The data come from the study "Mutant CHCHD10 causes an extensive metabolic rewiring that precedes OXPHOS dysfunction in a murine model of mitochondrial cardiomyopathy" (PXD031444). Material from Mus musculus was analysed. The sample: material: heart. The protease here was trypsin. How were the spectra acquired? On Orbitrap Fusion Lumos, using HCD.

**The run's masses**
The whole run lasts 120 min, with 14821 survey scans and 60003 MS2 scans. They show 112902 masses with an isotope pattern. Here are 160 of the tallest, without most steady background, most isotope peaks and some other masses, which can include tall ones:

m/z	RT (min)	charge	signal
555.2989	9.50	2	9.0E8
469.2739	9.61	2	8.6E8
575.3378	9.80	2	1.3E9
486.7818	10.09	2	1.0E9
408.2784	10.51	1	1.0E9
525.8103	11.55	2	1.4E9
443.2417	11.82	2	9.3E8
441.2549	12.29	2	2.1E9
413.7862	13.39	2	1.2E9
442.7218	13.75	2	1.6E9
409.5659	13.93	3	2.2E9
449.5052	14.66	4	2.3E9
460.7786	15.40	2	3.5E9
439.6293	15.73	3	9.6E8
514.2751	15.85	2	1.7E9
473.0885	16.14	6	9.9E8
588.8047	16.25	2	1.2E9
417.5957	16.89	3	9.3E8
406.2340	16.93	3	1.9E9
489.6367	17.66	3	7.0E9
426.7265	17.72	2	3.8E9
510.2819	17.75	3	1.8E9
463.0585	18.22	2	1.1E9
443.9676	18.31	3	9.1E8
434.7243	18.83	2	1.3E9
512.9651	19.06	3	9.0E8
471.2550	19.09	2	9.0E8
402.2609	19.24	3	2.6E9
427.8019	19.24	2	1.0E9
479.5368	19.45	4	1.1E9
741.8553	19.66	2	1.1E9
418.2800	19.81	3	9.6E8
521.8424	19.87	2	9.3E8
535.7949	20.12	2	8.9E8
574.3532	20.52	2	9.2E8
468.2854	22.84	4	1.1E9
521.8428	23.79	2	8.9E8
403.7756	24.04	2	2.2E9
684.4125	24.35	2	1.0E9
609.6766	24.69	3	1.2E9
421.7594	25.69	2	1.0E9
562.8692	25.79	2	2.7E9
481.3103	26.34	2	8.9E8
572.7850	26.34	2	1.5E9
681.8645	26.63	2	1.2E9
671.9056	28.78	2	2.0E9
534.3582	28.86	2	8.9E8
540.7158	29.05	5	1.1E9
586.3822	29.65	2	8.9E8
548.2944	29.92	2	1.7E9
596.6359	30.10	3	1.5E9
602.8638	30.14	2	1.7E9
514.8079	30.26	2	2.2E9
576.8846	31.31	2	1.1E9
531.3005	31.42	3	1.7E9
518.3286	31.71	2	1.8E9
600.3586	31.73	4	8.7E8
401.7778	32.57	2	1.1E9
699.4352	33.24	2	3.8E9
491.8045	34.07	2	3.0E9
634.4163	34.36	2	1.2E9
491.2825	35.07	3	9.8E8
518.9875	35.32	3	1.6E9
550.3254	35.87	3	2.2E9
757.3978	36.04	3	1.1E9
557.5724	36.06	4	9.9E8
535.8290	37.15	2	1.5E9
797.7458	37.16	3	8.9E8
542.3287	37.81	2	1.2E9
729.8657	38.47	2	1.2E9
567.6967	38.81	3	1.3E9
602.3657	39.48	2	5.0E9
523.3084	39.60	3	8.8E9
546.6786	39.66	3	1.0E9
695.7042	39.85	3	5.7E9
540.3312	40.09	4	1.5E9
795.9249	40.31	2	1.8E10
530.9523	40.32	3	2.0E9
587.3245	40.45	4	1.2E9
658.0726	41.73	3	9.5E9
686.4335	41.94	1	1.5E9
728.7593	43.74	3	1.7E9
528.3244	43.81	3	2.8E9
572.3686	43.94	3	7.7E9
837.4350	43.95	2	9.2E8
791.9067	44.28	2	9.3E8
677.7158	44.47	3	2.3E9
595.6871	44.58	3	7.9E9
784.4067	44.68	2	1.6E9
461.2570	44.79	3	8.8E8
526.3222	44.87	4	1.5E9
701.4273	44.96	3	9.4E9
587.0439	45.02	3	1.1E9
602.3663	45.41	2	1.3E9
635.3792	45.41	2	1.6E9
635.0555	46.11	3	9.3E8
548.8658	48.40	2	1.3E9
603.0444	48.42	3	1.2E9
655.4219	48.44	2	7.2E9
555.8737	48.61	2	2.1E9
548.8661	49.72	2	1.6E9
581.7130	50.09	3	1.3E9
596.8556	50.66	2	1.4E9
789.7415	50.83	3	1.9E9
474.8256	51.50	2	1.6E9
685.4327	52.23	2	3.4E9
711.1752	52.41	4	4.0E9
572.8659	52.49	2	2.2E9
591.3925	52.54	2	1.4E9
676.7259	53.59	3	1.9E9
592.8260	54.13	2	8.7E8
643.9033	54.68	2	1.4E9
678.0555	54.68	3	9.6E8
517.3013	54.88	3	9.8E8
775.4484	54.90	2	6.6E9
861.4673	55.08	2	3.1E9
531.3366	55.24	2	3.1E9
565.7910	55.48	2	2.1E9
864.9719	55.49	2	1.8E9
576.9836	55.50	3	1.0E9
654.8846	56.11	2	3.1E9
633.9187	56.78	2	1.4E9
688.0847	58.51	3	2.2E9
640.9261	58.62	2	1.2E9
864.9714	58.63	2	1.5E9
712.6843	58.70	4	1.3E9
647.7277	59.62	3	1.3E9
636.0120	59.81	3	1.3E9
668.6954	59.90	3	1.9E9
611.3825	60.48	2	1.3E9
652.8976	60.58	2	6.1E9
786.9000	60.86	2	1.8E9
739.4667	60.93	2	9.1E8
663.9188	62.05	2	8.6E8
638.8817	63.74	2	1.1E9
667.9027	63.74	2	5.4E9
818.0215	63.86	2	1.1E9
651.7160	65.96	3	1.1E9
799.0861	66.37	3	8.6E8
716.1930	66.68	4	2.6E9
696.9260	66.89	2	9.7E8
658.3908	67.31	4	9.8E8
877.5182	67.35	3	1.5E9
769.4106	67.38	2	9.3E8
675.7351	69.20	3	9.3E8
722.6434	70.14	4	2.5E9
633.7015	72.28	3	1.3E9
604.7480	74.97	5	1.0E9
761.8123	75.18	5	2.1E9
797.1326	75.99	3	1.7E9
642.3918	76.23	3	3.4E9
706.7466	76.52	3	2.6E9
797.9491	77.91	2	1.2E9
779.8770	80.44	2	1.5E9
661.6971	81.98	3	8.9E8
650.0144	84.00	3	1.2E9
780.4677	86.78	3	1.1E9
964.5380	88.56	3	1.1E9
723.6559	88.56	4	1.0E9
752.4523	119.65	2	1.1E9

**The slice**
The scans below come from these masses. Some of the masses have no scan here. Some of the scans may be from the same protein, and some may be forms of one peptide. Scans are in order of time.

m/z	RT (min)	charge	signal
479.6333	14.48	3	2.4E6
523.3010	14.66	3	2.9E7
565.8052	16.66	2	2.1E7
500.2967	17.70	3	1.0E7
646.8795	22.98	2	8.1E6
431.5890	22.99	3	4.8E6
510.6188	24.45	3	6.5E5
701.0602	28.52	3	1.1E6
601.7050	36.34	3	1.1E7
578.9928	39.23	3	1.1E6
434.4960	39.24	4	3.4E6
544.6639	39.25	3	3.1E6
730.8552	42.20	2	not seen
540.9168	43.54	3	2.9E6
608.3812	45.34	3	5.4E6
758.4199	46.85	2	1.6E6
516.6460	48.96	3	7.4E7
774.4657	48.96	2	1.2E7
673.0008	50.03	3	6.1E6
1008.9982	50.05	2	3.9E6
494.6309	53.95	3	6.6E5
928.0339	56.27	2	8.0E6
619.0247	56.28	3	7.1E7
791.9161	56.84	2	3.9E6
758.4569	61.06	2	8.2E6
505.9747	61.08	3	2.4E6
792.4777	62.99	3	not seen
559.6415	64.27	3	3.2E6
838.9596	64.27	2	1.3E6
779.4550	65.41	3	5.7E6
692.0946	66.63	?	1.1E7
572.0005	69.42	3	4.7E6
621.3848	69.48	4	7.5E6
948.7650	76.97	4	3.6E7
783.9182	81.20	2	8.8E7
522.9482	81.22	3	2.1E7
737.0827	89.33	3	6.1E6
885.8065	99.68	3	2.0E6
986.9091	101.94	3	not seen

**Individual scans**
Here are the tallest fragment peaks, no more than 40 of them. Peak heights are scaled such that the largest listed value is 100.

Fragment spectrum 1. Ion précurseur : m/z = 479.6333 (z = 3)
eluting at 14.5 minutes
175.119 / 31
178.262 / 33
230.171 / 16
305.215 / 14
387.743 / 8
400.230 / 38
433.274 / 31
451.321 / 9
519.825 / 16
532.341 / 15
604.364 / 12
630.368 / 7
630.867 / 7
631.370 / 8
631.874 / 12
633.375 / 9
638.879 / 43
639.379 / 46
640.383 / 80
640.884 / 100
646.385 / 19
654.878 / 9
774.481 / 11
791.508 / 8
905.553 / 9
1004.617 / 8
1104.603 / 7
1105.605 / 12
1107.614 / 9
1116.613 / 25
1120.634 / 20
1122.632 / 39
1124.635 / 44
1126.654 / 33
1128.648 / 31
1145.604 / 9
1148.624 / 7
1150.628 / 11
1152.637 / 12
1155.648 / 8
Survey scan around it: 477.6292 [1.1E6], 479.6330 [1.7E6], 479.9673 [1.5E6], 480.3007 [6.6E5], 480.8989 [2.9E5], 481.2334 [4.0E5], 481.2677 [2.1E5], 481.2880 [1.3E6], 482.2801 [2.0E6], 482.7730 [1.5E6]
Identified fragments: y1 at 175.119, y4 at 791.508, y5 at 905.553, y6 at 1004.617, b1 at 433.274, b2 at 532.341, b3 at 646.385, y4-NH3 at 774.481, y4-NH3 2+ at 387.743, cleaved tag at 305.215
Best candidate: [TMTpro]-QVNPSK[TMTpro]R
Match probability: 0.99
Protein: Immunoglobulin-binding protein 1 (Igbp1, Q61249)

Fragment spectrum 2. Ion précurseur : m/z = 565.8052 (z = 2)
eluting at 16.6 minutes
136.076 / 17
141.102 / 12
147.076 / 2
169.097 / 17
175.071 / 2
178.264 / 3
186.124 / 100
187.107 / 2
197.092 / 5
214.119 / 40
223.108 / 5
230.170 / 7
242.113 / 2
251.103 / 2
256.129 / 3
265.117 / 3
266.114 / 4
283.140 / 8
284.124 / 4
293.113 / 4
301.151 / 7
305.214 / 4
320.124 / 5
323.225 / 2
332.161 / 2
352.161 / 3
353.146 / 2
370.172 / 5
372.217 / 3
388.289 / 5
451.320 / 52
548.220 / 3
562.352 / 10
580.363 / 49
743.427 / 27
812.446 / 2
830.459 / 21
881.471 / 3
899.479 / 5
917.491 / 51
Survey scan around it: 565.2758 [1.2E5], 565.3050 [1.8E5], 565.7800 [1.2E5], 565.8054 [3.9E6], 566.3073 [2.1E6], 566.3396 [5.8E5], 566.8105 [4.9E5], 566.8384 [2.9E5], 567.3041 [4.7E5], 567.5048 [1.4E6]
Identified fragments: y1 at 451.320, y2 at 580.363, y3 at 743.427, y4 at 830.459, y5 at 917.491, b2 at 214.119, b3 at 301.151, y2-H2O at 562.352, y4-H2O at 812.446, y5-H2O at 899.479, b2-NH3 at 197.092, b3-H2O at 283.140, b3-NH3 at 284.124, b4-H2O at 370.172, a2 at 186.124, int(SS-CO) at 147.076, int(VS-H2O) at 169.097, int(SS) at 175.071, int(VS) at 187.107, int(SY-CO) at 223.108, int(SY) at 251.103, int(YE-CO) at 265.117, int(YE) at 293.113, Y immonium at 136.076, cleaved tag at 305.214
Best candidate: NVSSYEK[TMTpro]
Match probability: 0.99
Protein: Protein kinase C and casein kinase substrate in neurons protein 2 (Pacsin2, Q9WVE8)

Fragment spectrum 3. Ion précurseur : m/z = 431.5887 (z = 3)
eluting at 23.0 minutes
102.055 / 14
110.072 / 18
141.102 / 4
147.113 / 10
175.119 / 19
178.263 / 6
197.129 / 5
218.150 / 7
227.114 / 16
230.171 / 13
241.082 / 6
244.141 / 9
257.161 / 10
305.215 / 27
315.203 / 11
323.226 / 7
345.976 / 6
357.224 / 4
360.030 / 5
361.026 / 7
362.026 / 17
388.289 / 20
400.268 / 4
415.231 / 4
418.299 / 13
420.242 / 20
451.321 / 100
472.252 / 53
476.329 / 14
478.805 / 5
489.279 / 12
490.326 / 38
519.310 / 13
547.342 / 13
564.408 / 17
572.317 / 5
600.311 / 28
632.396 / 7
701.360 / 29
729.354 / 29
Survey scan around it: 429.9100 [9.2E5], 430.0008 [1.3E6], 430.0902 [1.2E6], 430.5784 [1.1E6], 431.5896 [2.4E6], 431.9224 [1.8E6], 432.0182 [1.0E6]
Identified fragments: y1 at 451.321, y2 at 564.408, b2 at 244.141, b3 at 357.224, b4 at 472.252, b5 at 600.311, b6 at 729.354, b2-NH3 at 227.114, a5 at 572.317, a6 at 701.360, E immonium at 102.055, cleaved tag at 305.215
Best candidate: SRLDQELK[TMTpro]
Match probability: 0.99
Protein: Small ribosomal subunit protein uS4 (Rps9, Q6ZWN5)

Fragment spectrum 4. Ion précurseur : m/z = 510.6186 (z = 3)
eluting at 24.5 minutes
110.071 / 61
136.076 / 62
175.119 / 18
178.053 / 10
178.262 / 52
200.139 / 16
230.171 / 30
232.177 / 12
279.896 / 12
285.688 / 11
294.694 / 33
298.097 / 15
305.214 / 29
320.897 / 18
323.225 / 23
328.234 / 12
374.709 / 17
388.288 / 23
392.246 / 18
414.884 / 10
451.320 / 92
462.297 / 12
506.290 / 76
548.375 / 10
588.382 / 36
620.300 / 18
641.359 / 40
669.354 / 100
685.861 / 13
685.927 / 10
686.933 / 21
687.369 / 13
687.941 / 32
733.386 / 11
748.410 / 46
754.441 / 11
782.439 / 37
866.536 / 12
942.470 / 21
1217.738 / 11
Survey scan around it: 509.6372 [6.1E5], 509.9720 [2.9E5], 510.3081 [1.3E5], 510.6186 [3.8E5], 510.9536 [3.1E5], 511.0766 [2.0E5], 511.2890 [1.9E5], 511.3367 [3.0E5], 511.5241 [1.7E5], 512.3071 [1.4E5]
Identified fragments: y1 at 451.320, y2 at 588.382, y2 2+ at 294.694, y3 at 748.410, y3 2+ at 374.709, b1 at 392.246, b2 at 506.290, b3 at 669.354, b4 at 782.439, b5 at 942.470, a3 at 641.359, a4 at 754.441, int(C[Carbamidomethyl]H) at 298.097, H immonium at 110.071, Y immonium at 136.076, cleaved tag at 305.214
Best candidate: [TMTpro]-SNYIC[Carbamidomethyl]HK[TMTpro]
Match probability: 0.99
Protein: Rho-associated protein kinase 2 (Rock2, P70336)

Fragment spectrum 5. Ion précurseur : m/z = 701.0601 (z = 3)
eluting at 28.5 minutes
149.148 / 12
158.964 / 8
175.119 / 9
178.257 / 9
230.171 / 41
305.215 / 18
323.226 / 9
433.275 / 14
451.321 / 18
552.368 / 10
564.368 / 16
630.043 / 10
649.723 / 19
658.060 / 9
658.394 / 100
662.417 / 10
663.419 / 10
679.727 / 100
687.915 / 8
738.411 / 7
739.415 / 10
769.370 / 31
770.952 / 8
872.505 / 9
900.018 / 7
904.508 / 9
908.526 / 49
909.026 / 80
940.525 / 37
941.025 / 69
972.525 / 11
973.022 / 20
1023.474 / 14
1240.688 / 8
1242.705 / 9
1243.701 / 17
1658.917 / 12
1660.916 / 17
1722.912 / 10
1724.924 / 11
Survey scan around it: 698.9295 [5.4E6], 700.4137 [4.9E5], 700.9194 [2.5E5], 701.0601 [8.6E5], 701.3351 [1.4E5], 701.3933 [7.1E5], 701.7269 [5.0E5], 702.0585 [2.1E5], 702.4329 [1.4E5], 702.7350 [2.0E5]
Identified fragments: y1 at 451.321, y2 at 552.368, y7 2+ at 687.915, b1 at 433.275, parent-CH4SO 3+ at 679.727, cleaved tag at 305.215
Best candidate: [TMTpro]-QM[Oxidation]M[Oxidation]GGFK[TMTpro]ETK[TMTpro]
Match probability: 0.90
Protein: Protein kinase C and casein kinase substrate in neurons protein 2 (Pacsin2, Q9WVE8)

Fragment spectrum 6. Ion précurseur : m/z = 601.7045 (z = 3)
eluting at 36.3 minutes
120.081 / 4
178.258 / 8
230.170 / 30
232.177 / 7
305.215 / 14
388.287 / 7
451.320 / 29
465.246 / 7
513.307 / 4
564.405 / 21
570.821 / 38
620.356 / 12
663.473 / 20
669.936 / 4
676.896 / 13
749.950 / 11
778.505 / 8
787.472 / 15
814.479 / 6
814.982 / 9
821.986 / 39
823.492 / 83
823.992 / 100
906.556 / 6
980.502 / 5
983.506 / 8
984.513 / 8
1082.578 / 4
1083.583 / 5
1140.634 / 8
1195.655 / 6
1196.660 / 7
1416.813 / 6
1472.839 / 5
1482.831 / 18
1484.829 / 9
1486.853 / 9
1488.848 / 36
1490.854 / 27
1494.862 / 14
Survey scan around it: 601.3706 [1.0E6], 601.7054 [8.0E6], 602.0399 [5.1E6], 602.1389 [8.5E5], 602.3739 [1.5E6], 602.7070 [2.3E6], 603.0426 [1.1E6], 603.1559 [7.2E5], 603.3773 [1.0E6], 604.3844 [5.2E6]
Identified fragments: y1 at 451.320, y2 at 564.405, y3 at 663.473, y4 at 778.505, y5 at 906.556, y6 2+ at 669.936, b1 at 465.246, b3 2+ at 513.307, b4 at 1140.634, b4 2+ at 570.821, b5 2+ at 620.356, b6 2+ at 676.896, cleaved tag at 305.215
Best candidate: [TMTpro]-C[Carbamidomethyl]K[TMTpro]QDVLK[TMTpro]
Match probability: 0.99
Protein: Protein kinase C and casein kinase substrate in neurons protein 2 (Pacsin2, Q9WVE8)

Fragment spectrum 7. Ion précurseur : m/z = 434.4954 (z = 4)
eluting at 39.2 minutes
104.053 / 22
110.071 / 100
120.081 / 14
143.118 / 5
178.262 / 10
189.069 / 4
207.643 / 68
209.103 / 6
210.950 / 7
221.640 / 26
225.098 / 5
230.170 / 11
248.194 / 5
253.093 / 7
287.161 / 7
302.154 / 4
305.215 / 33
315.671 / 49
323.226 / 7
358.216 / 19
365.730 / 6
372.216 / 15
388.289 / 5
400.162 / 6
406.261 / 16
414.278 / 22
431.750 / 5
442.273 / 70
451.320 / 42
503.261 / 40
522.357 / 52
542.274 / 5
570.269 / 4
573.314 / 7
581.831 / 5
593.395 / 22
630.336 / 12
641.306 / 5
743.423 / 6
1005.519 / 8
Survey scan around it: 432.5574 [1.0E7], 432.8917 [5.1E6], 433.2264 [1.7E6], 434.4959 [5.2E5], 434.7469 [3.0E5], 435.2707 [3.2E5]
Identified fragments: y1 at 451.320, y2 at 522.357, y3 at 593.395, y4 2+ at 365.730, y8 2+ at 581.831, b1 at 442.273, b1 2+ at 221.640, b2 at 573.314, b2 2+ at 287.161, b3 at 630.336, b3 2+ at 315.671, b4 at 743.423, b4 2+ at 372.216, b6 at 1005.519, b6 2+ at 503.261, a1 at 414.278, int(MG) at 189.069, int(HA) at 209.103, int(DH-CO) at 225.098, int(DH) at 253.093, int(MGL) at 302.154, int(FDH) at 400.162, M immonium at 104.053, H immonium at 110.071, F immonium at 120.081, cleaved tag at 305.215
Best candidate: [TMTpro]-HMGLFDHAAK[TMTpro]
Match probability: 0.99
Protein: Isocitrate dehydrogenase [NAD] subunit alpha, mitochondrial (Idh3a, Q9D6R2)

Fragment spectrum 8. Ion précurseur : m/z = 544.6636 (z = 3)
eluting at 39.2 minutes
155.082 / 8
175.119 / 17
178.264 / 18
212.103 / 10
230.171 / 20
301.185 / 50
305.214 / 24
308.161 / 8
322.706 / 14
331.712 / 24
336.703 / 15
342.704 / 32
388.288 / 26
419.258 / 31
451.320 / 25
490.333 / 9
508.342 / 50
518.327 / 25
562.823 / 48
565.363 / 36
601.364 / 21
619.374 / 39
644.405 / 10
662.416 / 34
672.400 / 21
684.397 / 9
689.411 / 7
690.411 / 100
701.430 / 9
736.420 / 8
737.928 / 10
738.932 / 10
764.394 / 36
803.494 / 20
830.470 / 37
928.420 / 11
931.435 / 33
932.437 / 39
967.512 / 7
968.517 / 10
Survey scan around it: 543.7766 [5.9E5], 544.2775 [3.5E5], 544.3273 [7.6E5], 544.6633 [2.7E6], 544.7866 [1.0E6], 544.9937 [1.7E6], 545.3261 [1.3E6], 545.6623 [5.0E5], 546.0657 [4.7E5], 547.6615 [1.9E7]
Identified fragments: no assignments
Best candidate: no peptide assigned

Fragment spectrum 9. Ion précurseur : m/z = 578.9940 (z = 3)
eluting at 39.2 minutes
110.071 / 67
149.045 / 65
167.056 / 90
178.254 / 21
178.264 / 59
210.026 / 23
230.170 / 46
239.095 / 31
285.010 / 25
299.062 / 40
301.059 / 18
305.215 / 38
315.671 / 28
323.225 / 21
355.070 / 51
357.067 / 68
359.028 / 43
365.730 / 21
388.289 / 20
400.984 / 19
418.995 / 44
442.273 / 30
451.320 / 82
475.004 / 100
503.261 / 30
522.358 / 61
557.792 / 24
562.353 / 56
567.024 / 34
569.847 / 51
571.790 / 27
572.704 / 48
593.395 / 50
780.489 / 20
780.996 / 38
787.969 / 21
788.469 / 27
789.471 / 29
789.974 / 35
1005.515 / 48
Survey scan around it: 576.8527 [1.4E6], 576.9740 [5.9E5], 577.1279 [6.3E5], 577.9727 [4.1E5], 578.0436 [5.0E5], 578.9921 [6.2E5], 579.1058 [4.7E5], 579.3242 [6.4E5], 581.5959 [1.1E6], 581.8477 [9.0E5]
Same neutral mass as scan 7, at another charge and at about the same time. Recurring here: scan 7's b1, b3 2+, b6, b6 2+, y1, y2, y3 and y4 2+.
Identified fragments: y1 at 451.320, y2 at 522.358, y3 at 593.395, y4 2+ at 365.730, b1 at 442.273, b3 2+ at 315.671, b6 at 1005.515, b6 2+ at 503.261, b7 2+ at 571.790, H immonium at 110.071, cleaved tag at 305.215
Best candidate: [TMTpro]-HMGLFDHAAK[TMTpro]
Match probability: 0.99
Protein: Isocitrate dehydrogenase [NAD] subunit alpha, mitochondrial (Idh3a, Q9D6R2)

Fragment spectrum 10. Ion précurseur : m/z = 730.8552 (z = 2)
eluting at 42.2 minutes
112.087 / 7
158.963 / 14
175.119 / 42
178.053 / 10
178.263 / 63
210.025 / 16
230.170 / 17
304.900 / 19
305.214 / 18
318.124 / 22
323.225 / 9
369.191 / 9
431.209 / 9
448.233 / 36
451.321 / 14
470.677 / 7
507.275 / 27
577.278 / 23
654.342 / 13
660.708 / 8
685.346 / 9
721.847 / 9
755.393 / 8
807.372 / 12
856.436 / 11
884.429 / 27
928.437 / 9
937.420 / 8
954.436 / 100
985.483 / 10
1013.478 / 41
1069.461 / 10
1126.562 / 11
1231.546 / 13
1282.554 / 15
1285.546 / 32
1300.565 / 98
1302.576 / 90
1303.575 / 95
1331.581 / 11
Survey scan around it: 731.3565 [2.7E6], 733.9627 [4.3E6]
Identified fragments: y1 at 175.119, y3 at 448.233, y4 at 577.278, y6 at 807.372, y7 at 954.436, y8 at 1069.461, b2 at 507.275, b3 at 654.342, b4 at 755.393, b5 at 884.429, b6 at 1013.478, b7 at 1126.562, y2-NH3 at 318.124, y3-NH3 at 431.209, y7-NH3 at 937.420, a5 at 856.436, a6 at 985.483, parent-H2O 2+ at 721.847, R-NH3 immonium at 112.087, cleaved tag at 305.214
Best candidate: [TMTpro]-SDFTEEIC[Carbamidomethyl]R
Match probability: 0.99
Protein: Isocitrate dehydrogenase [NAD] subunit alpha, mitochondrial (Idh3a, Q9D6R2)

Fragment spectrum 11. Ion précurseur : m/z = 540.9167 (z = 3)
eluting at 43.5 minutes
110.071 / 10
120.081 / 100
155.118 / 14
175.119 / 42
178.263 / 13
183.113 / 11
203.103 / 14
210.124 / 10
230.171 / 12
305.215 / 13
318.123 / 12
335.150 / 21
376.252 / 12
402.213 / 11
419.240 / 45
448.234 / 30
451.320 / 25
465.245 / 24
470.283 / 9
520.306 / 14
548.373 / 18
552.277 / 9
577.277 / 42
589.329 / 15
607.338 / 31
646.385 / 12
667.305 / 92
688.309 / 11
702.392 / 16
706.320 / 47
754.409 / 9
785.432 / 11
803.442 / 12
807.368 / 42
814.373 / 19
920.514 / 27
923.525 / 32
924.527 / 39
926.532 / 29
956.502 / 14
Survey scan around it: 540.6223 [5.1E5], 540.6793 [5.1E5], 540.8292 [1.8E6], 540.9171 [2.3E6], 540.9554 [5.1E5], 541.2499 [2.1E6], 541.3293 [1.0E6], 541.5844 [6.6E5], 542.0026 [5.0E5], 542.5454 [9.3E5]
Relative to scan 10, the neutral mass is about 160.03 Da heavier. Shared peaks include that scan's y1, y3, y4 and y6. Moved by the same mass: that scan's b2 to 667.305 (b3 here), b3 to 814.373 (b4 here).
Identified fragments: y1 at 175.119, y2 at 335.150, y3 at 448.234, y4 at 577.277, y5 at 706.320, y6 at 807.368, b1 at 465.245, b2 at 552.277, b3 at 667.305, b4 at 814.373, y2-NH3 at 318.123, y5-H2O at 688.309, F immonium at 120.081, cleaved tag at 305.215
Best candidate: [TMTpro]-C[Carbamidomethyl]SDFTEEIC[Carbamidomethyl]R
Match probability: 0.99
Protein: Isocitrate dehydrogenase [NAD] subunit alpha, mitochondrial (Idh3a, Q9D6R2)

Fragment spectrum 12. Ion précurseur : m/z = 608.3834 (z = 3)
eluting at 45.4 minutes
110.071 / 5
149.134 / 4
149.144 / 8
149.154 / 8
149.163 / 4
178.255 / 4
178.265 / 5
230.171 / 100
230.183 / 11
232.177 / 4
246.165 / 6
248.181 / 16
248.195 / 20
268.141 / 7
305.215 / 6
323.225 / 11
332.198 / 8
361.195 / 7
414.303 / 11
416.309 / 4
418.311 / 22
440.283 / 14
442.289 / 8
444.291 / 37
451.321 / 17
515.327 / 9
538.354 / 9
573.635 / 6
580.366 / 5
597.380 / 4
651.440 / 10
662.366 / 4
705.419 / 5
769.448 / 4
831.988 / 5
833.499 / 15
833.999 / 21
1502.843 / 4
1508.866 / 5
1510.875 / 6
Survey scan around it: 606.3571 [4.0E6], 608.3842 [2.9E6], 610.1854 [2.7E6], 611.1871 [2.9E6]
Identified fragments: no assignments
Best candidate: unknown

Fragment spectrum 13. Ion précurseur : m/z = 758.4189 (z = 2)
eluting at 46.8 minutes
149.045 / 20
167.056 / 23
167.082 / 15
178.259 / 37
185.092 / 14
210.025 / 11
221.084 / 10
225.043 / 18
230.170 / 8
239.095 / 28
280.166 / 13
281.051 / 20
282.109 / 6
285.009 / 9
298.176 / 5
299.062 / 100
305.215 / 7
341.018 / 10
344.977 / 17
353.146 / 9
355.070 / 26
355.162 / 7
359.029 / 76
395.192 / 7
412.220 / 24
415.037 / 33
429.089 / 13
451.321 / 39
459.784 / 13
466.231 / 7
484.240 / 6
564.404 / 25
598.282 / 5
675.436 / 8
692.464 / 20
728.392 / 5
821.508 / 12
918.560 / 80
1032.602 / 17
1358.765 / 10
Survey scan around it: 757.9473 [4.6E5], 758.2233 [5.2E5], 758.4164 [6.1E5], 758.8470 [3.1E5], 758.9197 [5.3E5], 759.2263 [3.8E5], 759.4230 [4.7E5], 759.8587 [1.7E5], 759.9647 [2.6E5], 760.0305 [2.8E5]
Identified fragments: y1 at 451.321, y2 at 564.404, y3 at 692.464, y4 at 821.508, y5 at 918.560, y5 2+ at 459.784, y6 at 1032.602, b5 at 484.240, b6 at 598.282, y3-NH3 at 675.436, b4-H2O at 353.146, b5-H2O at 466.231, int(PSL-H2O) at 280.166, int(PSL) at 298.176, int(PEQ) at 355.162, int(PSLN) at 412.220, cleaved tag at 305.215
Best candidate: ADPSLNPEQLK[TMTpro]
Match probability: 0.99
Protein: Protein kinase C and casein kinase substrate in neurons protein 2 (Pacsin2, Q9WVE8)

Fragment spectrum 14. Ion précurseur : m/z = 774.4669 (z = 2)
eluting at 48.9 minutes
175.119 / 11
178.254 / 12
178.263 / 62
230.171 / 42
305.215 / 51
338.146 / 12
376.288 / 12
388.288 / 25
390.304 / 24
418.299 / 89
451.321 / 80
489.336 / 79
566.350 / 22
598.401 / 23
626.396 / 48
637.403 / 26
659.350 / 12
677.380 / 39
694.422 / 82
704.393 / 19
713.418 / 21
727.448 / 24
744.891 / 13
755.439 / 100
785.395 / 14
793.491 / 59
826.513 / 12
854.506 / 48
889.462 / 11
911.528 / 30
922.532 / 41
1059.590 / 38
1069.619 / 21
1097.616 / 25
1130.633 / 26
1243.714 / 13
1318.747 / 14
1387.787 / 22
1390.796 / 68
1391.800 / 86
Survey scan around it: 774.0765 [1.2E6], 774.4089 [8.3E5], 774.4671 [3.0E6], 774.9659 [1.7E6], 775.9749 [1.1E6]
Identified fragments: y1 at 451.321, y2 at 637.403, y3 at 694.422, y4 at 793.491, y5 at 922.532, y6 at 1059.590, y7 at 1130.633, b1 at 418.299, b2 at 489.336, b3 at 626.396, b4 at 755.439, b5 at 854.506, b6 at 911.528, b7 at 1097.616, a1 at 390.304, a3 at 598.401, a4 at 727.448, a5 at 826.513, a7 at 1069.619, int(AHE) at 338.146, cleaved tag at 305.215
Best candidate: [TMTpro]-LAHEVGWK[TMTpro]
Match probability: 0.99
Protein: Large ribosomal subunit protein uL13 (Rpl13a, P19253)

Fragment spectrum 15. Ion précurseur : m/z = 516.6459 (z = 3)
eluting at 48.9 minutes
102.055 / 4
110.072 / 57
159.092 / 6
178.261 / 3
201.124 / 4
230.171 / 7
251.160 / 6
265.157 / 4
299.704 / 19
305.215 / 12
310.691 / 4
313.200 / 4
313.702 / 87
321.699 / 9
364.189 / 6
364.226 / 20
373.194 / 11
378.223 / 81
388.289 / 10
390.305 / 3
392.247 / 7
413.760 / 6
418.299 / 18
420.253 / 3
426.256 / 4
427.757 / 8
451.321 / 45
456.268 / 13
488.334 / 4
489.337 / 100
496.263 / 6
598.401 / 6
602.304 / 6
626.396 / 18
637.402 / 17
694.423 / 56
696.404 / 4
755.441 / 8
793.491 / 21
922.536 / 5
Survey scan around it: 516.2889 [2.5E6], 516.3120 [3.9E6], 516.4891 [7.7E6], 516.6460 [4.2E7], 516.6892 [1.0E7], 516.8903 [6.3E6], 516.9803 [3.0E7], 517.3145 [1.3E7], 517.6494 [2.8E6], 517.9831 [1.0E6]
Same neutral mass as scan 14, at another charge and at about the same time. Shared peaks include that scan's b2, b3, b4, y1, y2, y3, y4 and y5.
Identified fragments: y1 at 451.321, y2 at 637.402, y3 at 694.423, y4 at 793.491, y5 at 922.536, b1 at 418.299, b2 at 489.337, b3 at 626.396, b3 2+ at 313.702, b4 at 755.441, b4 2+ at 378.223, b5 2+ at 427.757, b6 2+ at 456.268, y2-NH3 2+ at 310.691, a1 at 390.305, a3 at 598.401, E immonium at 102.055, H immonium at 110.072, W immonium at 159.092, cleaved tag at 305.215
Best candidate: [TMTpro]-LAHEVGWK[TMTpro]
Match probability: 0.99
Protein: Large ribosomal subunit protein uL13 (Rpl13a, P19253)

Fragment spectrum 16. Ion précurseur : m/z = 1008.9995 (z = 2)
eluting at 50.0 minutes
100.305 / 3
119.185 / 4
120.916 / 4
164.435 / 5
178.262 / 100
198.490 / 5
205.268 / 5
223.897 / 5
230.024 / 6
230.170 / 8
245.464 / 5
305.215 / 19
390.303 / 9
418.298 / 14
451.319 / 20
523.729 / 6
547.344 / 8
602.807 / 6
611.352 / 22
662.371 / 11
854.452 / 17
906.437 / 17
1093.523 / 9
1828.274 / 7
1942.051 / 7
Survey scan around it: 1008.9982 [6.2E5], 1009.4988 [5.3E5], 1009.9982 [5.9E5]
Identified fragments: y1 at 451.319, y2 at 611.352, y4 at 854.452, b1 at 418.298, b2 at 547.344, b3 at 662.371, b5 at 906.437, a1 at 390.303, cleaved tag at 305.215
Best candidate: [TMTpro]-IEDEDEQGWC[Carbamidomethyl]K[TMTpro]
Match probability: 0.99
Protein: Protein kinase C and casein kinase substrate in neurons protein 2 (Pacsin2, Q9WVE8)

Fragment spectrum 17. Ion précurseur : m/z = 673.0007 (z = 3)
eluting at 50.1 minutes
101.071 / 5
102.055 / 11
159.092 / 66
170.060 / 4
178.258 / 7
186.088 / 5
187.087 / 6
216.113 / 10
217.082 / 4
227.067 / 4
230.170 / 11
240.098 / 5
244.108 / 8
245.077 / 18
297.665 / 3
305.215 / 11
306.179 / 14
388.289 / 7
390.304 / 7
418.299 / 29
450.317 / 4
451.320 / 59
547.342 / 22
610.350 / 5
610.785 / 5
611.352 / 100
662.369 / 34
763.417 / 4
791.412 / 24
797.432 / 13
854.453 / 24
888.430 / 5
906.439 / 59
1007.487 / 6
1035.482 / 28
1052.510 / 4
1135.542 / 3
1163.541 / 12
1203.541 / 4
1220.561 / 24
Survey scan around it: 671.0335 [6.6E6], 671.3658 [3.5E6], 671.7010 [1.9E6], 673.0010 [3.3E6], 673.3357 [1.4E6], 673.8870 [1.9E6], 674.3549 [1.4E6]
Same neutral mass as scan 16, in a different charge state and at about the same time. Recurring here: that scan's b1, b2, b3, b5, y1, y2 and y4.
Identified fragments: y1 at 451.320, y2 at 611.352, y2 2+ at 306.179, y3 at 797.432, y4 at 854.453, b1 at 418.299, b2 at 547.342, b3 at 662.369, b4 at 791.412, b5 at 906.439, b6 at 1035.482, b7 at 1163.541, b8 at 1220.561, y2-NH3 2+ at 297.665, b5-H2O at 888.430, b8-NH3 at 1203.541, a1 at 390.304, a4 at 763.417, a6 at 1007.487, a7 at 1135.542, int(QG) at 186.088, int(GW-CO) at 216.113, int(ED-CO) at 217.082, int(ED-H2O) at 227.067, int(GW) at 244.108, int(ED) at 245.077, Q immonium at 101.071, E immonium at 102.055, W immonium at 159.092, cleaved tag at 305.215
Best candidate: [TMTpro]-IEDEDEQGWC[Carbamidomethyl]K[TMTpro]
Match probability: 0.99
Protein: Protein kinase C and casein kinase substrate in neurons protein 2 (Pacsin2, Q9WVE8)

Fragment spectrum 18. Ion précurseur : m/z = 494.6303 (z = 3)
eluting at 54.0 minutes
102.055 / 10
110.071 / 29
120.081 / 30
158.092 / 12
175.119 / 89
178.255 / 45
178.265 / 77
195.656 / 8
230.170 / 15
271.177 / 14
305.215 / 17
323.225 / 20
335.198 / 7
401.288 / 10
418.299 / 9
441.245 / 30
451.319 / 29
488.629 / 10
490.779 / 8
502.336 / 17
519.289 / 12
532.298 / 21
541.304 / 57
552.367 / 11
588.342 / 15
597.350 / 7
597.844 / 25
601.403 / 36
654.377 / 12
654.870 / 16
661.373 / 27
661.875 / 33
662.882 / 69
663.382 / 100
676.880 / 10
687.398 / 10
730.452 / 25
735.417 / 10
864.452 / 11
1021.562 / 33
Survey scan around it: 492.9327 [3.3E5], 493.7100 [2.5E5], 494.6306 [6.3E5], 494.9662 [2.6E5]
Identified fragments: y1 at 175.119, y3 at 401.288, y4 at 502.336, y5 at 601.403, y6 at 730.452, y9 at 1021.562, b5 2+ at 441.245, b6 2+ at 490.779, b7 2+ at 541.304, b8 2+ at 597.844, y1-NH3 at 158.092, y2-NH3 at 271.177, b3-NH3 at 588.342, b4-NH3 at 735.417, b5-NH3 at 864.452, b7-H2O 2+ at 532.298, parent-H2O 3+ at 488.629, E immonium at 102.055, F immonium at 120.081, cleaved tag at 305.215
Best candidate: [TMTpro]-RGSFEVTLLR
Match probability: 0.99
Protein: Selenoprotein H (Selenoh, Q3UQA7)

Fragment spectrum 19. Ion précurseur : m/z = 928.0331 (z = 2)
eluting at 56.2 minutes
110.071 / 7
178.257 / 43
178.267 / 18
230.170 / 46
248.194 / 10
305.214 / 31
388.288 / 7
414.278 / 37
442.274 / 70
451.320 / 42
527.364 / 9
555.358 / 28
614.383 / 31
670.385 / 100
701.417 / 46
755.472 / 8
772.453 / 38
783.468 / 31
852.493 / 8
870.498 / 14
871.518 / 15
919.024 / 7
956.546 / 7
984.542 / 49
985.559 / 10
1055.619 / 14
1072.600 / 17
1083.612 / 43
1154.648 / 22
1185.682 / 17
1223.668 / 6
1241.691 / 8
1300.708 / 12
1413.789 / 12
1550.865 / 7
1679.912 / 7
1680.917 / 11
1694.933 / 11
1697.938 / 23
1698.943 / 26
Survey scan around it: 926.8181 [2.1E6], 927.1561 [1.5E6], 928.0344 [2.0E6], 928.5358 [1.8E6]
Identified fragments: y1 at 451.320, y2 at 614.383, y3 at 701.417, y4 at 772.453, y5 at 871.518, y6 at 985.559, y7 at 1072.600, y8 at 1185.682, y9 at 1300.708, y10 at 1413.789, b1 at 442.274, b2 at 555.358, b3 at 670.385, b4 at 783.468, b5 at 870.498, b6 at 984.542, b7 at 1083.612, b8 at 1154.648, b9 at 1241.691, b5-H2O at 852.493, b9-H2O at 1223.668, a1 at 414.278, a2 at 527.364, a4 at 755.472, a6 at 956.546, a7 at 1055.619, parent-H2O 2+ at 919.024, H immonium at 110.071, cleaved tag at 305.214
Best candidate: [TMTpro]-HLDLSNVASYK[TMTpro]
Match probability: 0.99
Protein: Protein kinase C and casein kinase substrate in neurons protein 2 (Pacsin2, Q9WVE8)

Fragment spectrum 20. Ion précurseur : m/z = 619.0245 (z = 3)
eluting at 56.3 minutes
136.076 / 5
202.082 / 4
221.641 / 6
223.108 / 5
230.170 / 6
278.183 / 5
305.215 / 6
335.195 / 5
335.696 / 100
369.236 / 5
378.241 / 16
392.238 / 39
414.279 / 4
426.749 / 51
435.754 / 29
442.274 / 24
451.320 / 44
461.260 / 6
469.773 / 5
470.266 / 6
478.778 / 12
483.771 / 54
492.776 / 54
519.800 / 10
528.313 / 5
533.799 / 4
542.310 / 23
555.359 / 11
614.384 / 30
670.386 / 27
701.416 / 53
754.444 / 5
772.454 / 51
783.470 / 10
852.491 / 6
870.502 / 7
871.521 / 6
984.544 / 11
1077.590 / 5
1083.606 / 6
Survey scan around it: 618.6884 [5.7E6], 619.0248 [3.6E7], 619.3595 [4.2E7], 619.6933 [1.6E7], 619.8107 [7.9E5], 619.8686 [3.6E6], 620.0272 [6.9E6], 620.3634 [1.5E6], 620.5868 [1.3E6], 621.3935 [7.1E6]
The same neutral mass as scan 19, in a different charge state and at about the same time. Recurring here: that scan's b5, b6, b7, y1, y2, y3, y4 and y5.
Identified fragments: y1 at 451.320, y2 at 614.384, y3 at 701.416, y4 at 772.454, y5 at 871.521, b1 at 442.274, b1 2+ at 221.641, b2 at 555.359, b2 2+ at 278.183, b3 at 670.386, b3 2+ at 335.696, b4 at 783.470, b4 2+ at 392.238, b5 at 870.502, b5 2+ at 435.754, b6 at 984.544, b6 2+ at 492.776, b7 at 1083.606, b7 2+ at 542.310, y4-H2O at 754.444, b5-H2O at 852.491, b5-H2O 2+ at 426.749, b6-H2O 2+ at 483.771, b7-NH3 2+ at 533.799, a1 at 414.279, int(SN) at 202.082, Y immonium at 136.076, cleaved tag at 305.215
Best candidate: [TMTpro]-HLDLSNVASYK[TMTpro]
Match probability: 0.99
Protein: Protein kinase C and casein kinase substrate in neurons protein 2 (Pacsin2, Q9WVE8)

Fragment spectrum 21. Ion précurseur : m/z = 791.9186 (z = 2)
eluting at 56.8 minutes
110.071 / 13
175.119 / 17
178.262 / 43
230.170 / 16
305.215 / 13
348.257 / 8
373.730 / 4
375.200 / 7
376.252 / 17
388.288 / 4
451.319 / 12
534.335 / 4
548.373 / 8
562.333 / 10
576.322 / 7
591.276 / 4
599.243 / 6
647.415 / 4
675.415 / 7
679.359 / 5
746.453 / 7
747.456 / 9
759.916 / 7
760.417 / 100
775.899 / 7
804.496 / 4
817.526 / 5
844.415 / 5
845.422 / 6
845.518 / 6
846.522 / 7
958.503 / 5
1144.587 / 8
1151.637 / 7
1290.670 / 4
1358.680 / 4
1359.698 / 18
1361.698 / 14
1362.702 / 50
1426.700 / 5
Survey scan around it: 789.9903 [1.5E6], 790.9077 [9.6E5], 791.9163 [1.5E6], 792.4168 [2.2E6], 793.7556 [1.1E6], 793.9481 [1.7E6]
Identified fragments: y1 at 175.119, y3 at 375.200, y5 at 591.276, b1 at 376.252, b2 at 562.333, b3 at 675.415, b4 at 746.453, b5 at 845.518, y8-CH4SO at 844.415, a1 at 348.257, a2 at 534.335, a3 at 647.415, a5 at 817.526, parent-CH4SO 2+ at 759.916, cleaved tag at 305.215, b5 isotope at 846.522
Best candidate: [TMTpro]-AWIAVM[Oxidation]SEAER
Match probability: 0.99
Protein: Protein kinase C and casein kinase substrate in neurons protein 2 (Pacsin2, Q9WVE8)

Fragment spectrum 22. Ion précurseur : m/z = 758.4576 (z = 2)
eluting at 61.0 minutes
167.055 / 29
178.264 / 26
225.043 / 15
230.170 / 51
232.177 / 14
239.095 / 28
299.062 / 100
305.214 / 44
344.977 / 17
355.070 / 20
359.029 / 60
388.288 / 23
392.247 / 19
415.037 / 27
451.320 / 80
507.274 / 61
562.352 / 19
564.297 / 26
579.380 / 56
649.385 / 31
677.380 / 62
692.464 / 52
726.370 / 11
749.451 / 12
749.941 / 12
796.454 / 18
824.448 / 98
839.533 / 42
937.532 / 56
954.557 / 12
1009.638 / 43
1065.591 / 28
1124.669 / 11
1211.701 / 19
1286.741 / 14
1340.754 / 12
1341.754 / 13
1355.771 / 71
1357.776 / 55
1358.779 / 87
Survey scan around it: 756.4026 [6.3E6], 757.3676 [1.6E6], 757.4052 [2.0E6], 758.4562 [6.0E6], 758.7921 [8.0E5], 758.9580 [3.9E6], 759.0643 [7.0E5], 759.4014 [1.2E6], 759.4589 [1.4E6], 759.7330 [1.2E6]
Identified fragments: y1 at 451.320, y2 at 579.380, y3 at 692.464, y4 at 839.533, y6 at 1009.638, y7 at 1124.669, b1 at 392.247, b2 at 507.274, b3 at 564.297, b4 at 677.380, b5 at 824.448, b6 at 937.532, b7 at 1065.591, y2-NH3 at 562.352, a4 at 649.385, a5 at 796.454, parent-H2O 2+ at 749.451, parent-NH3 2+ at 749.941, cleaved tag at 305.214
Best candidate: [TMTpro]-SDGLFLQK[TMTpro]
Match probability: 0.99
Protein: Isocitrate dehydrogenase [NAD] subunit alpha, mitochondrial (Idh3a, Q9D6R2)

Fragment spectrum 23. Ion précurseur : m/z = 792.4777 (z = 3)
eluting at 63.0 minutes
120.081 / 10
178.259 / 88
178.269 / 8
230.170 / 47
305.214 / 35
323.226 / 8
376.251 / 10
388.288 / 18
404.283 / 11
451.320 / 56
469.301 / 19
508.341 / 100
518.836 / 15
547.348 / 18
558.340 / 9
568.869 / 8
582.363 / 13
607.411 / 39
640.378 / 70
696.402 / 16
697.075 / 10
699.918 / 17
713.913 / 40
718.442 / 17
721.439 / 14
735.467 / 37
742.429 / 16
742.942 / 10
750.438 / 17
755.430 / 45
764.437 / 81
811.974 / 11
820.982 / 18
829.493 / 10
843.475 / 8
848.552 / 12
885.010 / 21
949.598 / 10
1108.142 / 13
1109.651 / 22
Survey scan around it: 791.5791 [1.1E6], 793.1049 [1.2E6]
Identified fragments: y1 at 451.320, y2 at 508.341, y3 at 607.411, y4 at 735.467, y5 at 848.552, y6 at 949.598, b1 at 376.251, b3 2+ at 469.301, b4 2+ at 518.836, b5 2+ at 547.348, b7 2+ at 640.378, b8 2+ at 713.913, b9 2+ at 764.437, b10 2+ at 820.982, b11 2+ at 885.010, y4-NH3 at 718.442, b9-H2O 2+ at 755.430, b10-H2O 2+ at 811.974, F immonium at 120.081, cleaved tag at 305.214
Best candidate: [TMTpro]-AK[TMTpro]EVGADFTIQVGK[TMTpro]
Match probability: 0.99
Protein: Sorbitol dehydrogenase (Sord, Q64442)

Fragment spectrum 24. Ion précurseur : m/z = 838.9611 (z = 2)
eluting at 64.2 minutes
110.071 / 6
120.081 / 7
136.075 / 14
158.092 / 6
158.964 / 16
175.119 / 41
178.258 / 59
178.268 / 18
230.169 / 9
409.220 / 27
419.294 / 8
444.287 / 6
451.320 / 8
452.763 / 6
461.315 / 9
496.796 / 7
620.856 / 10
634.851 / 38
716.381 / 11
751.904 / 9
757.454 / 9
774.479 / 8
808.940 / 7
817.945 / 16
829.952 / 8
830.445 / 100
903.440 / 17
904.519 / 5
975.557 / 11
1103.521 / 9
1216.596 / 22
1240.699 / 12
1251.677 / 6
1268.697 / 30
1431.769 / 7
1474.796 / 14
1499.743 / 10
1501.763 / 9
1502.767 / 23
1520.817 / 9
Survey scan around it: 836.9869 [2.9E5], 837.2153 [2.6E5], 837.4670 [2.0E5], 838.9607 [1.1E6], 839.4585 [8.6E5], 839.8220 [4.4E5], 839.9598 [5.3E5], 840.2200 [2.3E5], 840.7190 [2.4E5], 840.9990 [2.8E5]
Identified fragments: y1 at 175.119, y3 at 409.220, y7 at 903.440, y9 at 1103.521, y10 at 1216.596, b1 at 461.315, b4 at 774.479, b6 2+ at 496.796, b8 at 1268.697, b8 2+ at 634.851, b9 at 1431.769, b9 2+ at 716.381, b10 2+ at 751.904, y1-NH3 at 158.092, b4-NH3 at 757.454, b5-NH3 at 904.519, b5-NH3 2+ at 452.763, b6-NH3 at 975.557, b8-NH3 at 1251.677, a8 at 1240.699, parent-H2O 2+ at 829.952, parent-NH3 2+ at 830.445, F immonium at 120.081, Y immonium at 136.075
Best candidate: [TMTpro]-RIAEFAFEYAR
Match probability: 0.99
Protein: Isocitrate dehydrogenase [NAD] subunit alpha, mitochondrial (Idh3a, Q9D6R2)

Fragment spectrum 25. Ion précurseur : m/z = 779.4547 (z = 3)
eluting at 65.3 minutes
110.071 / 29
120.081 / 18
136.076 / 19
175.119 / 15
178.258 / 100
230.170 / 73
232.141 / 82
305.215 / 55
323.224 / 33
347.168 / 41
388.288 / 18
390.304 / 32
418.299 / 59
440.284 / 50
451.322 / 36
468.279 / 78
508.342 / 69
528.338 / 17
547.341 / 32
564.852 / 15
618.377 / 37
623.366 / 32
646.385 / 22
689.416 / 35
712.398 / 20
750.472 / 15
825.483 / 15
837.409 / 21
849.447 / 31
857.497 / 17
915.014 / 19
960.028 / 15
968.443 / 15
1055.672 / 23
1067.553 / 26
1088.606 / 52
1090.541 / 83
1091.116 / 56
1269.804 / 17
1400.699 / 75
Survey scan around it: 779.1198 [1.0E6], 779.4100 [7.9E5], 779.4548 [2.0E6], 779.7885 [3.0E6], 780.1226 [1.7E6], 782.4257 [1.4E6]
Identified fragments: y1 at 451.322, y2 at 508.342, y3 at 623.366, y4 at 1055.672, y4 2+ at 528.338, y6 at 1269.804, y12 2+ at 960.028, b1 at 418.299, b2 at 547.341, b3 at 618.377, b4 at 689.416, b5 at 849.447, b7 at 1067.553, b10 2+ at 857.497, b11 2+ at 915.014, a1 at 390.304, F immonium at 120.081, cleaved tag at 305.215
Best candidate: [TMTpro]-IEAAC[Carbamidomethyl]FATIK[TMTpro]DGK[TMTpro]
Match probability: 0.99
Protein: Isocitrate dehydrogenase [NAD] subunit alpha, mitochondrial (Idh3a, Q9D6R2)

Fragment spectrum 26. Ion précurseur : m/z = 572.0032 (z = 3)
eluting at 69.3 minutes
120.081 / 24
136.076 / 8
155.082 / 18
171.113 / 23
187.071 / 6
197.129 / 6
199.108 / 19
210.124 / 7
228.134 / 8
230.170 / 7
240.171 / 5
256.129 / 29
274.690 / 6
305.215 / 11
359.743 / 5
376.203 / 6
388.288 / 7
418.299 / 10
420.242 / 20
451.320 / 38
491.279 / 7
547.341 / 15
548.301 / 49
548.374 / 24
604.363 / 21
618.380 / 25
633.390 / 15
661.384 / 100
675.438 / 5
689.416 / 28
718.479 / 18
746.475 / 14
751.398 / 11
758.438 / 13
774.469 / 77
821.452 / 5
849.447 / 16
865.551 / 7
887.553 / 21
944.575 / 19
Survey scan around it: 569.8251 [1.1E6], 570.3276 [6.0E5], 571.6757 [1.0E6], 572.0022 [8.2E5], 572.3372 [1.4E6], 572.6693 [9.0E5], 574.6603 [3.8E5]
Compared with scan 25, the neutral mass is about 622.35 Da lighter. The peaks in common include that scan's b1, b2, b3, b4, b5 and y1.
Identified fragments: y1 at 451.320, y4 at 718.479, y4 2+ at 359.743, y5 at 865.551, b1 at 418.299, b2 at 547.341, b3 at 618.380, b4 at 689.416, b5 at 849.447, a5 at 821.452, F immonium at 120.081, cleaved tag at 305.215
Best candidate: [TMTpro]-IEAAC[Carbamidomethyl]FAT[Dehydrated]IK[TMTpro]
Match probability: 0.85
Protein: Isocitrate dehydrogenase [NAD] subunit alpha, mitochondrial (Idh3a, Q9D6R2)

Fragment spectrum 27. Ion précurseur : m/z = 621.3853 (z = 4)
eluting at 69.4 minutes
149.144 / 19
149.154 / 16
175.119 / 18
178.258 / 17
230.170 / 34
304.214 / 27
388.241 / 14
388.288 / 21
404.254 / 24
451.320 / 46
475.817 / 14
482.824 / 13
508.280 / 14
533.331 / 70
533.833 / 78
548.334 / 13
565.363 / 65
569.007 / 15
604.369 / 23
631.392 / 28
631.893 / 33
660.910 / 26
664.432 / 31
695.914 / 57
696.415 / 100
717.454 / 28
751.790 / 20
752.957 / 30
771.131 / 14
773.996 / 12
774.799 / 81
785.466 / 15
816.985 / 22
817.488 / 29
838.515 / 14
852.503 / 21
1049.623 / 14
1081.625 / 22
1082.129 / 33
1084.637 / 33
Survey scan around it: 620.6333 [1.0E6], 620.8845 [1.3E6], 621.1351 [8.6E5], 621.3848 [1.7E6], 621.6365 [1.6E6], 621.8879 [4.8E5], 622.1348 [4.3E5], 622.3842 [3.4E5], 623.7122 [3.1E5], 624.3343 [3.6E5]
Identified fragments: y1 at 175.119, y2 2+ at 304.214, y4 2+ at 404.254, y6 at 1049.623, y7 3+ at 388.241, b3 2+ at 482.824, b5 2+ at 604.369, b6 2+ at 660.910, b7 2+ at 717.454, b8 2+ at 773.996, b9 2+ at 838.515
Best candidate: [TMTpro]-QK[TMTpro]VENLLLEAEK[TMTpro]R
Match probability: 0.99
Protein: Rho-associated protein kinase 2 (Rock2, P70336)

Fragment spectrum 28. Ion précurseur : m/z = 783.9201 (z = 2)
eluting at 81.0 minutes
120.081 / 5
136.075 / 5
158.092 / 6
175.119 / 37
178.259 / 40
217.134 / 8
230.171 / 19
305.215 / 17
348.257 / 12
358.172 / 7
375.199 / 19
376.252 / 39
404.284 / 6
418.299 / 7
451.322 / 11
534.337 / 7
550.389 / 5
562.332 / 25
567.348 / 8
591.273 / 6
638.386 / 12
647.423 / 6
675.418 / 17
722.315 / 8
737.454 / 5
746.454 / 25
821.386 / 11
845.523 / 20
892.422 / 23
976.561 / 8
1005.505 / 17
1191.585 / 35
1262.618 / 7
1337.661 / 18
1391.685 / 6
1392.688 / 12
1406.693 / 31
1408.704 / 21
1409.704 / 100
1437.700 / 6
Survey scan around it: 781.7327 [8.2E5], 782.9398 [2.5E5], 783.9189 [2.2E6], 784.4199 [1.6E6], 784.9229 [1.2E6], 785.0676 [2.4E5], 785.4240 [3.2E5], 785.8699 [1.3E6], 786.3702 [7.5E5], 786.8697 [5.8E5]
Compared with scan 21, this peptide measures about 16.00 Da lighter. The peaks in common include that scan's b1, b2, b3, b4, b5, y1, y3 and y5.
Identified fragments: y1 at 175.119, y3 at 375.199, y5 at 591.273, y6 at 722.315, y7 at 821.386, y8 at 892.422, y9 at 1005.505, y10 at 1191.585, b1 at 376.252, b2 at 562.332, b3 at 675.418, b4 at 746.454, b5 at 845.523, b6 at 976.561, y1-NH3 at 158.092, y3-NH3 at 358.172, a1 at 348.257, a2 at 534.337, a3 at 647.423, cleaved tag at 305.215
Best candidate: [TMTpro]-AWIAVMSEAER
Match probability: 0.99
Protein: Protein kinase C and casein kinase substrate in neurons protein 2 (Pacsin2, Q9WVE8)

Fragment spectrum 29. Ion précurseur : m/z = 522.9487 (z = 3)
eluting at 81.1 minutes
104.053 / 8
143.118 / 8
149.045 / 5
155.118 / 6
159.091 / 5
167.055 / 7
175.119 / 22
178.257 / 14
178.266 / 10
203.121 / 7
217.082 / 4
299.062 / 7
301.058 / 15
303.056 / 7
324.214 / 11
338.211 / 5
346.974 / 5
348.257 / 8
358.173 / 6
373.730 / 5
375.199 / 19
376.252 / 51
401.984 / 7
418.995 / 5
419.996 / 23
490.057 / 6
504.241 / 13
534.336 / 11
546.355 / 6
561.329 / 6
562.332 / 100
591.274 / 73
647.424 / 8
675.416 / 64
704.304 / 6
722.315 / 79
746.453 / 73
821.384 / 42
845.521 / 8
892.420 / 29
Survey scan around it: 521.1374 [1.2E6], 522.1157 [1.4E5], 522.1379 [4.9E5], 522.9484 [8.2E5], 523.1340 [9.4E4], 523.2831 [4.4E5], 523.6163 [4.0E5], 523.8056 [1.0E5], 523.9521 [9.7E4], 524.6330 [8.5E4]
Same neutral mass as scan 28, in a different charge state and at about the same time. Recurring here: that scan's b4, b5, y1, y3, y5, y6, y7 and y8.
Identified fragments: y1 at 175.119, y3 at 375.199, y4 at 504.241, y5 at 591.274, y6 at 722.315, y7 at 821.384, y8 at 892.420, b1 at 376.252, b2 at 562.332, b3 at 675.416, b4 at 746.453, b5 at 845.521, y3-NH3 at 358.173, y6-H2O at 704.304, a1 at 348.257, a2 at 534.336, a3 at 647.424, int(SE) at 217.082, M immonium at 104.053, W immonium at 159.091
Best candidate: [TMTpro]-AWIAVMSEAER
Match probability: 0.99
Protein: Protein kinase C and casein kinase substrate in neurons protein 2 (Pacsin2, Q9WVE8)

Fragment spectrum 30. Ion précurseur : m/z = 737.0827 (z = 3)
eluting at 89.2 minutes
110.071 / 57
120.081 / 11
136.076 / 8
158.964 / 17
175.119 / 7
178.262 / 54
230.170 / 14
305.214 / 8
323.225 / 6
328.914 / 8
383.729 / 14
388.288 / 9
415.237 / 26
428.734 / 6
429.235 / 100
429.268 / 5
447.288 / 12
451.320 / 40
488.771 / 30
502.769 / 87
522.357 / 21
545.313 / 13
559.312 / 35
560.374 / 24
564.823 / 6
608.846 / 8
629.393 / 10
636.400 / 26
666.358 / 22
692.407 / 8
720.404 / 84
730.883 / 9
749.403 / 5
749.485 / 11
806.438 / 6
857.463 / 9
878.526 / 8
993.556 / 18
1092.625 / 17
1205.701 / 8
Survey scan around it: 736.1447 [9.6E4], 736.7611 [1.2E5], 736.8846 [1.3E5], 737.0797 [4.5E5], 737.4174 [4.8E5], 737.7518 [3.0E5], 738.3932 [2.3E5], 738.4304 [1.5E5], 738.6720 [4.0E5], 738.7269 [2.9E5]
Identified fragments: y1 at 451.320, y2 at 522.357, y3 at 636.400, y4 at 749.485, y5 at 878.526, y6 at 993.556, y7 at 1092.625, y8 at 1205.701, b2 at 447.288, b3 at 560.374, b4 at 720.404, b5 at 857.463, b5 2+ at 429.235, b6 2+ at 502.769, b7 2+ at 559.312, b8 2+ at 608.846, b9 2+ at 666.358, b10 2+ at 730.883, y6-NH3 2+ at 488.771, a4 at 692.407, H immonium at 110.071, F immonium at 120.081, cleaved tag at 305.214
Best candidate: [TMTpro]-AALC[Carbamidomethyl]HFIVDELNAK[TMTpro]
Match probability: 0.99
Protein: Beta-soluble NSF attachment protein (Napb, P28663)

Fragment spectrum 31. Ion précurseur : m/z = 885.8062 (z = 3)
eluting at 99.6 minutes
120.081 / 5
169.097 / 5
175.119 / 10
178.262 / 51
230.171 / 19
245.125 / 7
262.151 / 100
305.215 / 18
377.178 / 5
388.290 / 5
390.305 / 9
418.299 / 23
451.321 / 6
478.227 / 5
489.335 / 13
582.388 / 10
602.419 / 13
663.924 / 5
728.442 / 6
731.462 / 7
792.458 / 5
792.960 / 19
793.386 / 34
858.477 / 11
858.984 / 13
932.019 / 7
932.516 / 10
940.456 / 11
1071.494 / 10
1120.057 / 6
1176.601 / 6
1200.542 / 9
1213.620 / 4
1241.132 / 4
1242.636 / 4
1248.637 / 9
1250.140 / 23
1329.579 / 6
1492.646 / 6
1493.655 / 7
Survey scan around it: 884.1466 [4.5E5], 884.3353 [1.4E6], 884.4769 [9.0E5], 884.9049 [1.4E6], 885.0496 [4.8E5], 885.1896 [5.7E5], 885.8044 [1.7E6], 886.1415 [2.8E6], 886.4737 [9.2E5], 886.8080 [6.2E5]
Identified fragments: y1 at 175.119, y2 at 262.151, y3 at 377.178, y4 at 478.227, y7 at 793.386, y8 at 940.456, y9 at 1071.494, y10 at 1200.542, y11 at 1329.579, y12 at 1492.646, b1 at 418.299, b2 at 489.335, b3 at 602.419, b4 at 731.462, b5 2+ at 582.388, b6 2+ at 663.924, b7 2+ at 728.442, b8 2+ at 792.960, b9 2+ at 858.477, b10 2+ at 932.019, y2-NH3 at 245.125, a1 at 390.305, int(PA) at 169.097, F immonium at 120.081, cleaved tag at 305.215, b9 2+ isotope at 858.984, b10 2+ isotope at 932.516, y12 isotope at 1493.655
Best candidate: [TMTpro]-LALEK[TMTpro]YEEMFPAFTDSR
Match probability: 0.99
Protein: Beta-soluble NSF attachment protein (Napb, P28663)

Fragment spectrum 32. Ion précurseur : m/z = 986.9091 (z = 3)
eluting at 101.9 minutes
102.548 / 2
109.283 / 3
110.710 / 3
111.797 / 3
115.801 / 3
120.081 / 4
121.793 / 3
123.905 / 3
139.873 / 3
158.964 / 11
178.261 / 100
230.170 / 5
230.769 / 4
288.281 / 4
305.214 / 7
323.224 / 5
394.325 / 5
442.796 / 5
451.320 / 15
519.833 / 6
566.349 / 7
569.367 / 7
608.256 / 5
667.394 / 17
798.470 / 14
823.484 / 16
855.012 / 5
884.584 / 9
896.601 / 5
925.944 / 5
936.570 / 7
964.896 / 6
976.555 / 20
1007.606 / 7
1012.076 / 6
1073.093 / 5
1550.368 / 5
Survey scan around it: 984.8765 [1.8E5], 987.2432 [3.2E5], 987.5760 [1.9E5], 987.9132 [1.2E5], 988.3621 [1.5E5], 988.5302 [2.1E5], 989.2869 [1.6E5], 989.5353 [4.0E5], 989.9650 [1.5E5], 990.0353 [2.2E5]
Identified fragments: y1 at 451.320, y2 at 566.349, y3 at 667.394, y5 at 823.484, y6 at 936.570, y7 at 1007.606, b2 at 884.584, b2 2+ at 442.796, b4 2+ at 519.833, b5 2+ at 569.367, b9 2+ at 798.470, b10 2+ at 855.012, b12 2+ at 976.555, b13 2+ at 1012.076, F immonium at 120.081, cleaved tag at 305.214
Best candidate: [TMTpro]-FK[TMTpro]PGVISEELQDALGVTDK[TMTpro]
Match probability: 0.99
Protein: Zinc finger CCHC domain-containing protein 8 (Zcchc8, Q9CYA6)

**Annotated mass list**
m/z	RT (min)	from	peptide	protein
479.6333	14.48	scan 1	[TMTpro]-QVNPSK[TMTpro]R	Igbp1
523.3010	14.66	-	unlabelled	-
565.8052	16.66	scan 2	NVSSYEK[TMTpro]	Pacsin2
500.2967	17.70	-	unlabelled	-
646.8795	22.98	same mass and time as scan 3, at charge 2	SRLDQELK[TMTpro]	Rps9
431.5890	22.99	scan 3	SRLDQELK[TMTpro]	Rps9
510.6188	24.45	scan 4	[TMTpro]-SNYIC[Carbamidomethyl]HK[TMTpro]	Rock2
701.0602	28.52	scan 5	[TMTpro]-QM[Oxidation]M[Oxidation]GGFK[TMTpro]ETK[TMTpro]	Pacsin2
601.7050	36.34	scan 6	[TMTpro]-C[Carbamidomethyl]K[TMTpro]QDVLK[TMTpro]	Pacsin2
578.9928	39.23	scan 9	[TMTpro]-HMGLFDHAAK[TMTpro]	Idh3a
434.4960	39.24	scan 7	[TMTpro]-HMGLFDHAAK[TMTpro]	Idh3a
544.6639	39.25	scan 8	unlabelled	-
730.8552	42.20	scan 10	[TMTpro]-SDFTEEIC[Carbamidomethyl]R	Idh3a
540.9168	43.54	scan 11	[TMTpro]-C[Carbamidomethyl]SDFTEEIC[Carbamidomethyl]R	Idh3a
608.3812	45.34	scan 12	unlabelled	-
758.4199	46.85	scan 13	ADPSLNPEQLK[TMTpro]	Pacsin2
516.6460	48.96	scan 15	[TMTpro]-LAHEVGWK[TMTpro]	Rpl13a
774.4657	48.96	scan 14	[TMTpro]-LAHEVGWK[TMTpro]	Rpl13a
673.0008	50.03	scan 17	[TMTpro]-IEDEDEQGWC[Carbamidomethyl]K[TMTpro]	Pacsin2
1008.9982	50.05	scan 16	[TMTpro]-IEDEDEQGWC[Carbamidomethyl]K[TMTpro]	Pacsin2
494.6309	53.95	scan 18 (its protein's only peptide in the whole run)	[TMTpro]-RGSFEVTLLR	Selenoh (rests on one peptide)
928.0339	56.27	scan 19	[TMTpro]-HLDLSNVASYK[TMTpro]	Pacsin2
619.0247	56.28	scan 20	[TMTpro]-HLDLSNVASYK[TMTpro]	Pacsin2
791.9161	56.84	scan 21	[TMTpro]-AWIAVM[Oxidation]SEAER	Pacsin2
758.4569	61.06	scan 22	[TMTpro]-SDGLFLQK[TMTpro]	Idh3a
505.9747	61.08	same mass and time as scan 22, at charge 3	[TMTpro]-SDGLFLQK[TMTpro]	Idh3a
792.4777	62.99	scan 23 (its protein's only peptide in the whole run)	[TMTpro]-AK[TMTpro]EVGADFTIQVGK[TMTpro]	Sord (rests on one peptide)
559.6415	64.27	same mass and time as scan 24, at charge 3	[TMTpro]-RIAEFAFEYAR	Idh3a
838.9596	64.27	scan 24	[TMTpro]-RIAEFAFEYAR	Idh3a
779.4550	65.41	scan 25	[TMTpro]-IEAAC[Carbamidomethyl]FATIK[TMTpro]DGK[TMTpro]	Idh3a
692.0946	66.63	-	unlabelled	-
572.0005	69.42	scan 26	[TMTpro]-IEAAC[Carbamidomethyl]FAT[Dehydrated]IK[TMTpro]	Idh3a
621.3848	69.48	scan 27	[TMTpro]-QK[TMTpro]VENLLLEAEK[TMTpro]R	Rock2
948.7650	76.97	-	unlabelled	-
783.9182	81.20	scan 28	[TMTpro]-AWIAVMSEAER	Pacsin2
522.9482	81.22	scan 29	[TMTpro]-AWIAVMSEAER	Pacsin2
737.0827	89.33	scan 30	[TMTpro]-AALC[Carbamidomethyl]HFIVDELNAK[TMTpro]	Napb
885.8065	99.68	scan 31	[TMTpro]-LALEK[TMTpro]YEEMFPAFTDSR	Napb
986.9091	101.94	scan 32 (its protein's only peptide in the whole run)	[TMTpro]-FK[TMTpro]PGVISEELQDALGVTDK[TMTpro]	Zcchc8 (rests on one peptide)

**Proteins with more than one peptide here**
- Scans 2, 5, 6, 13, 16, 17, 19, 20, 21, 28 and 29: 7 peptides of Protein kinase C and casein kinase substrate in neurons protein 2 (Pacsin2, Q9WVE8). These scans cover residues 82-92, 123-132, 178-188, 197-203, 254-264, 384-390 and 456-466 of its 486 residues.
- Scans 4 and 27: 2 peptides of Rho-associated protein kinase 2 (Rock2, P70336). These scans cover residues 748-760 and 1253-1259 of its 1388 residues.
- Scans 7, 9, 10, 11, 22, 24, 25 and 26: 7 peptides of Isocitrate dehydrogenase [NAD] subunit alpha, mitochondrial (Idh3a, Q9D6R2). These scans cover residues 178-188, 207-214, 317-339 and 351-360 of its 366 residues.
- Scans 30 and 31: 2 peptides of Beta-soluble NSF attachment protein (Napb, P28663). These scans cover residues 209-239 of its 298 residues.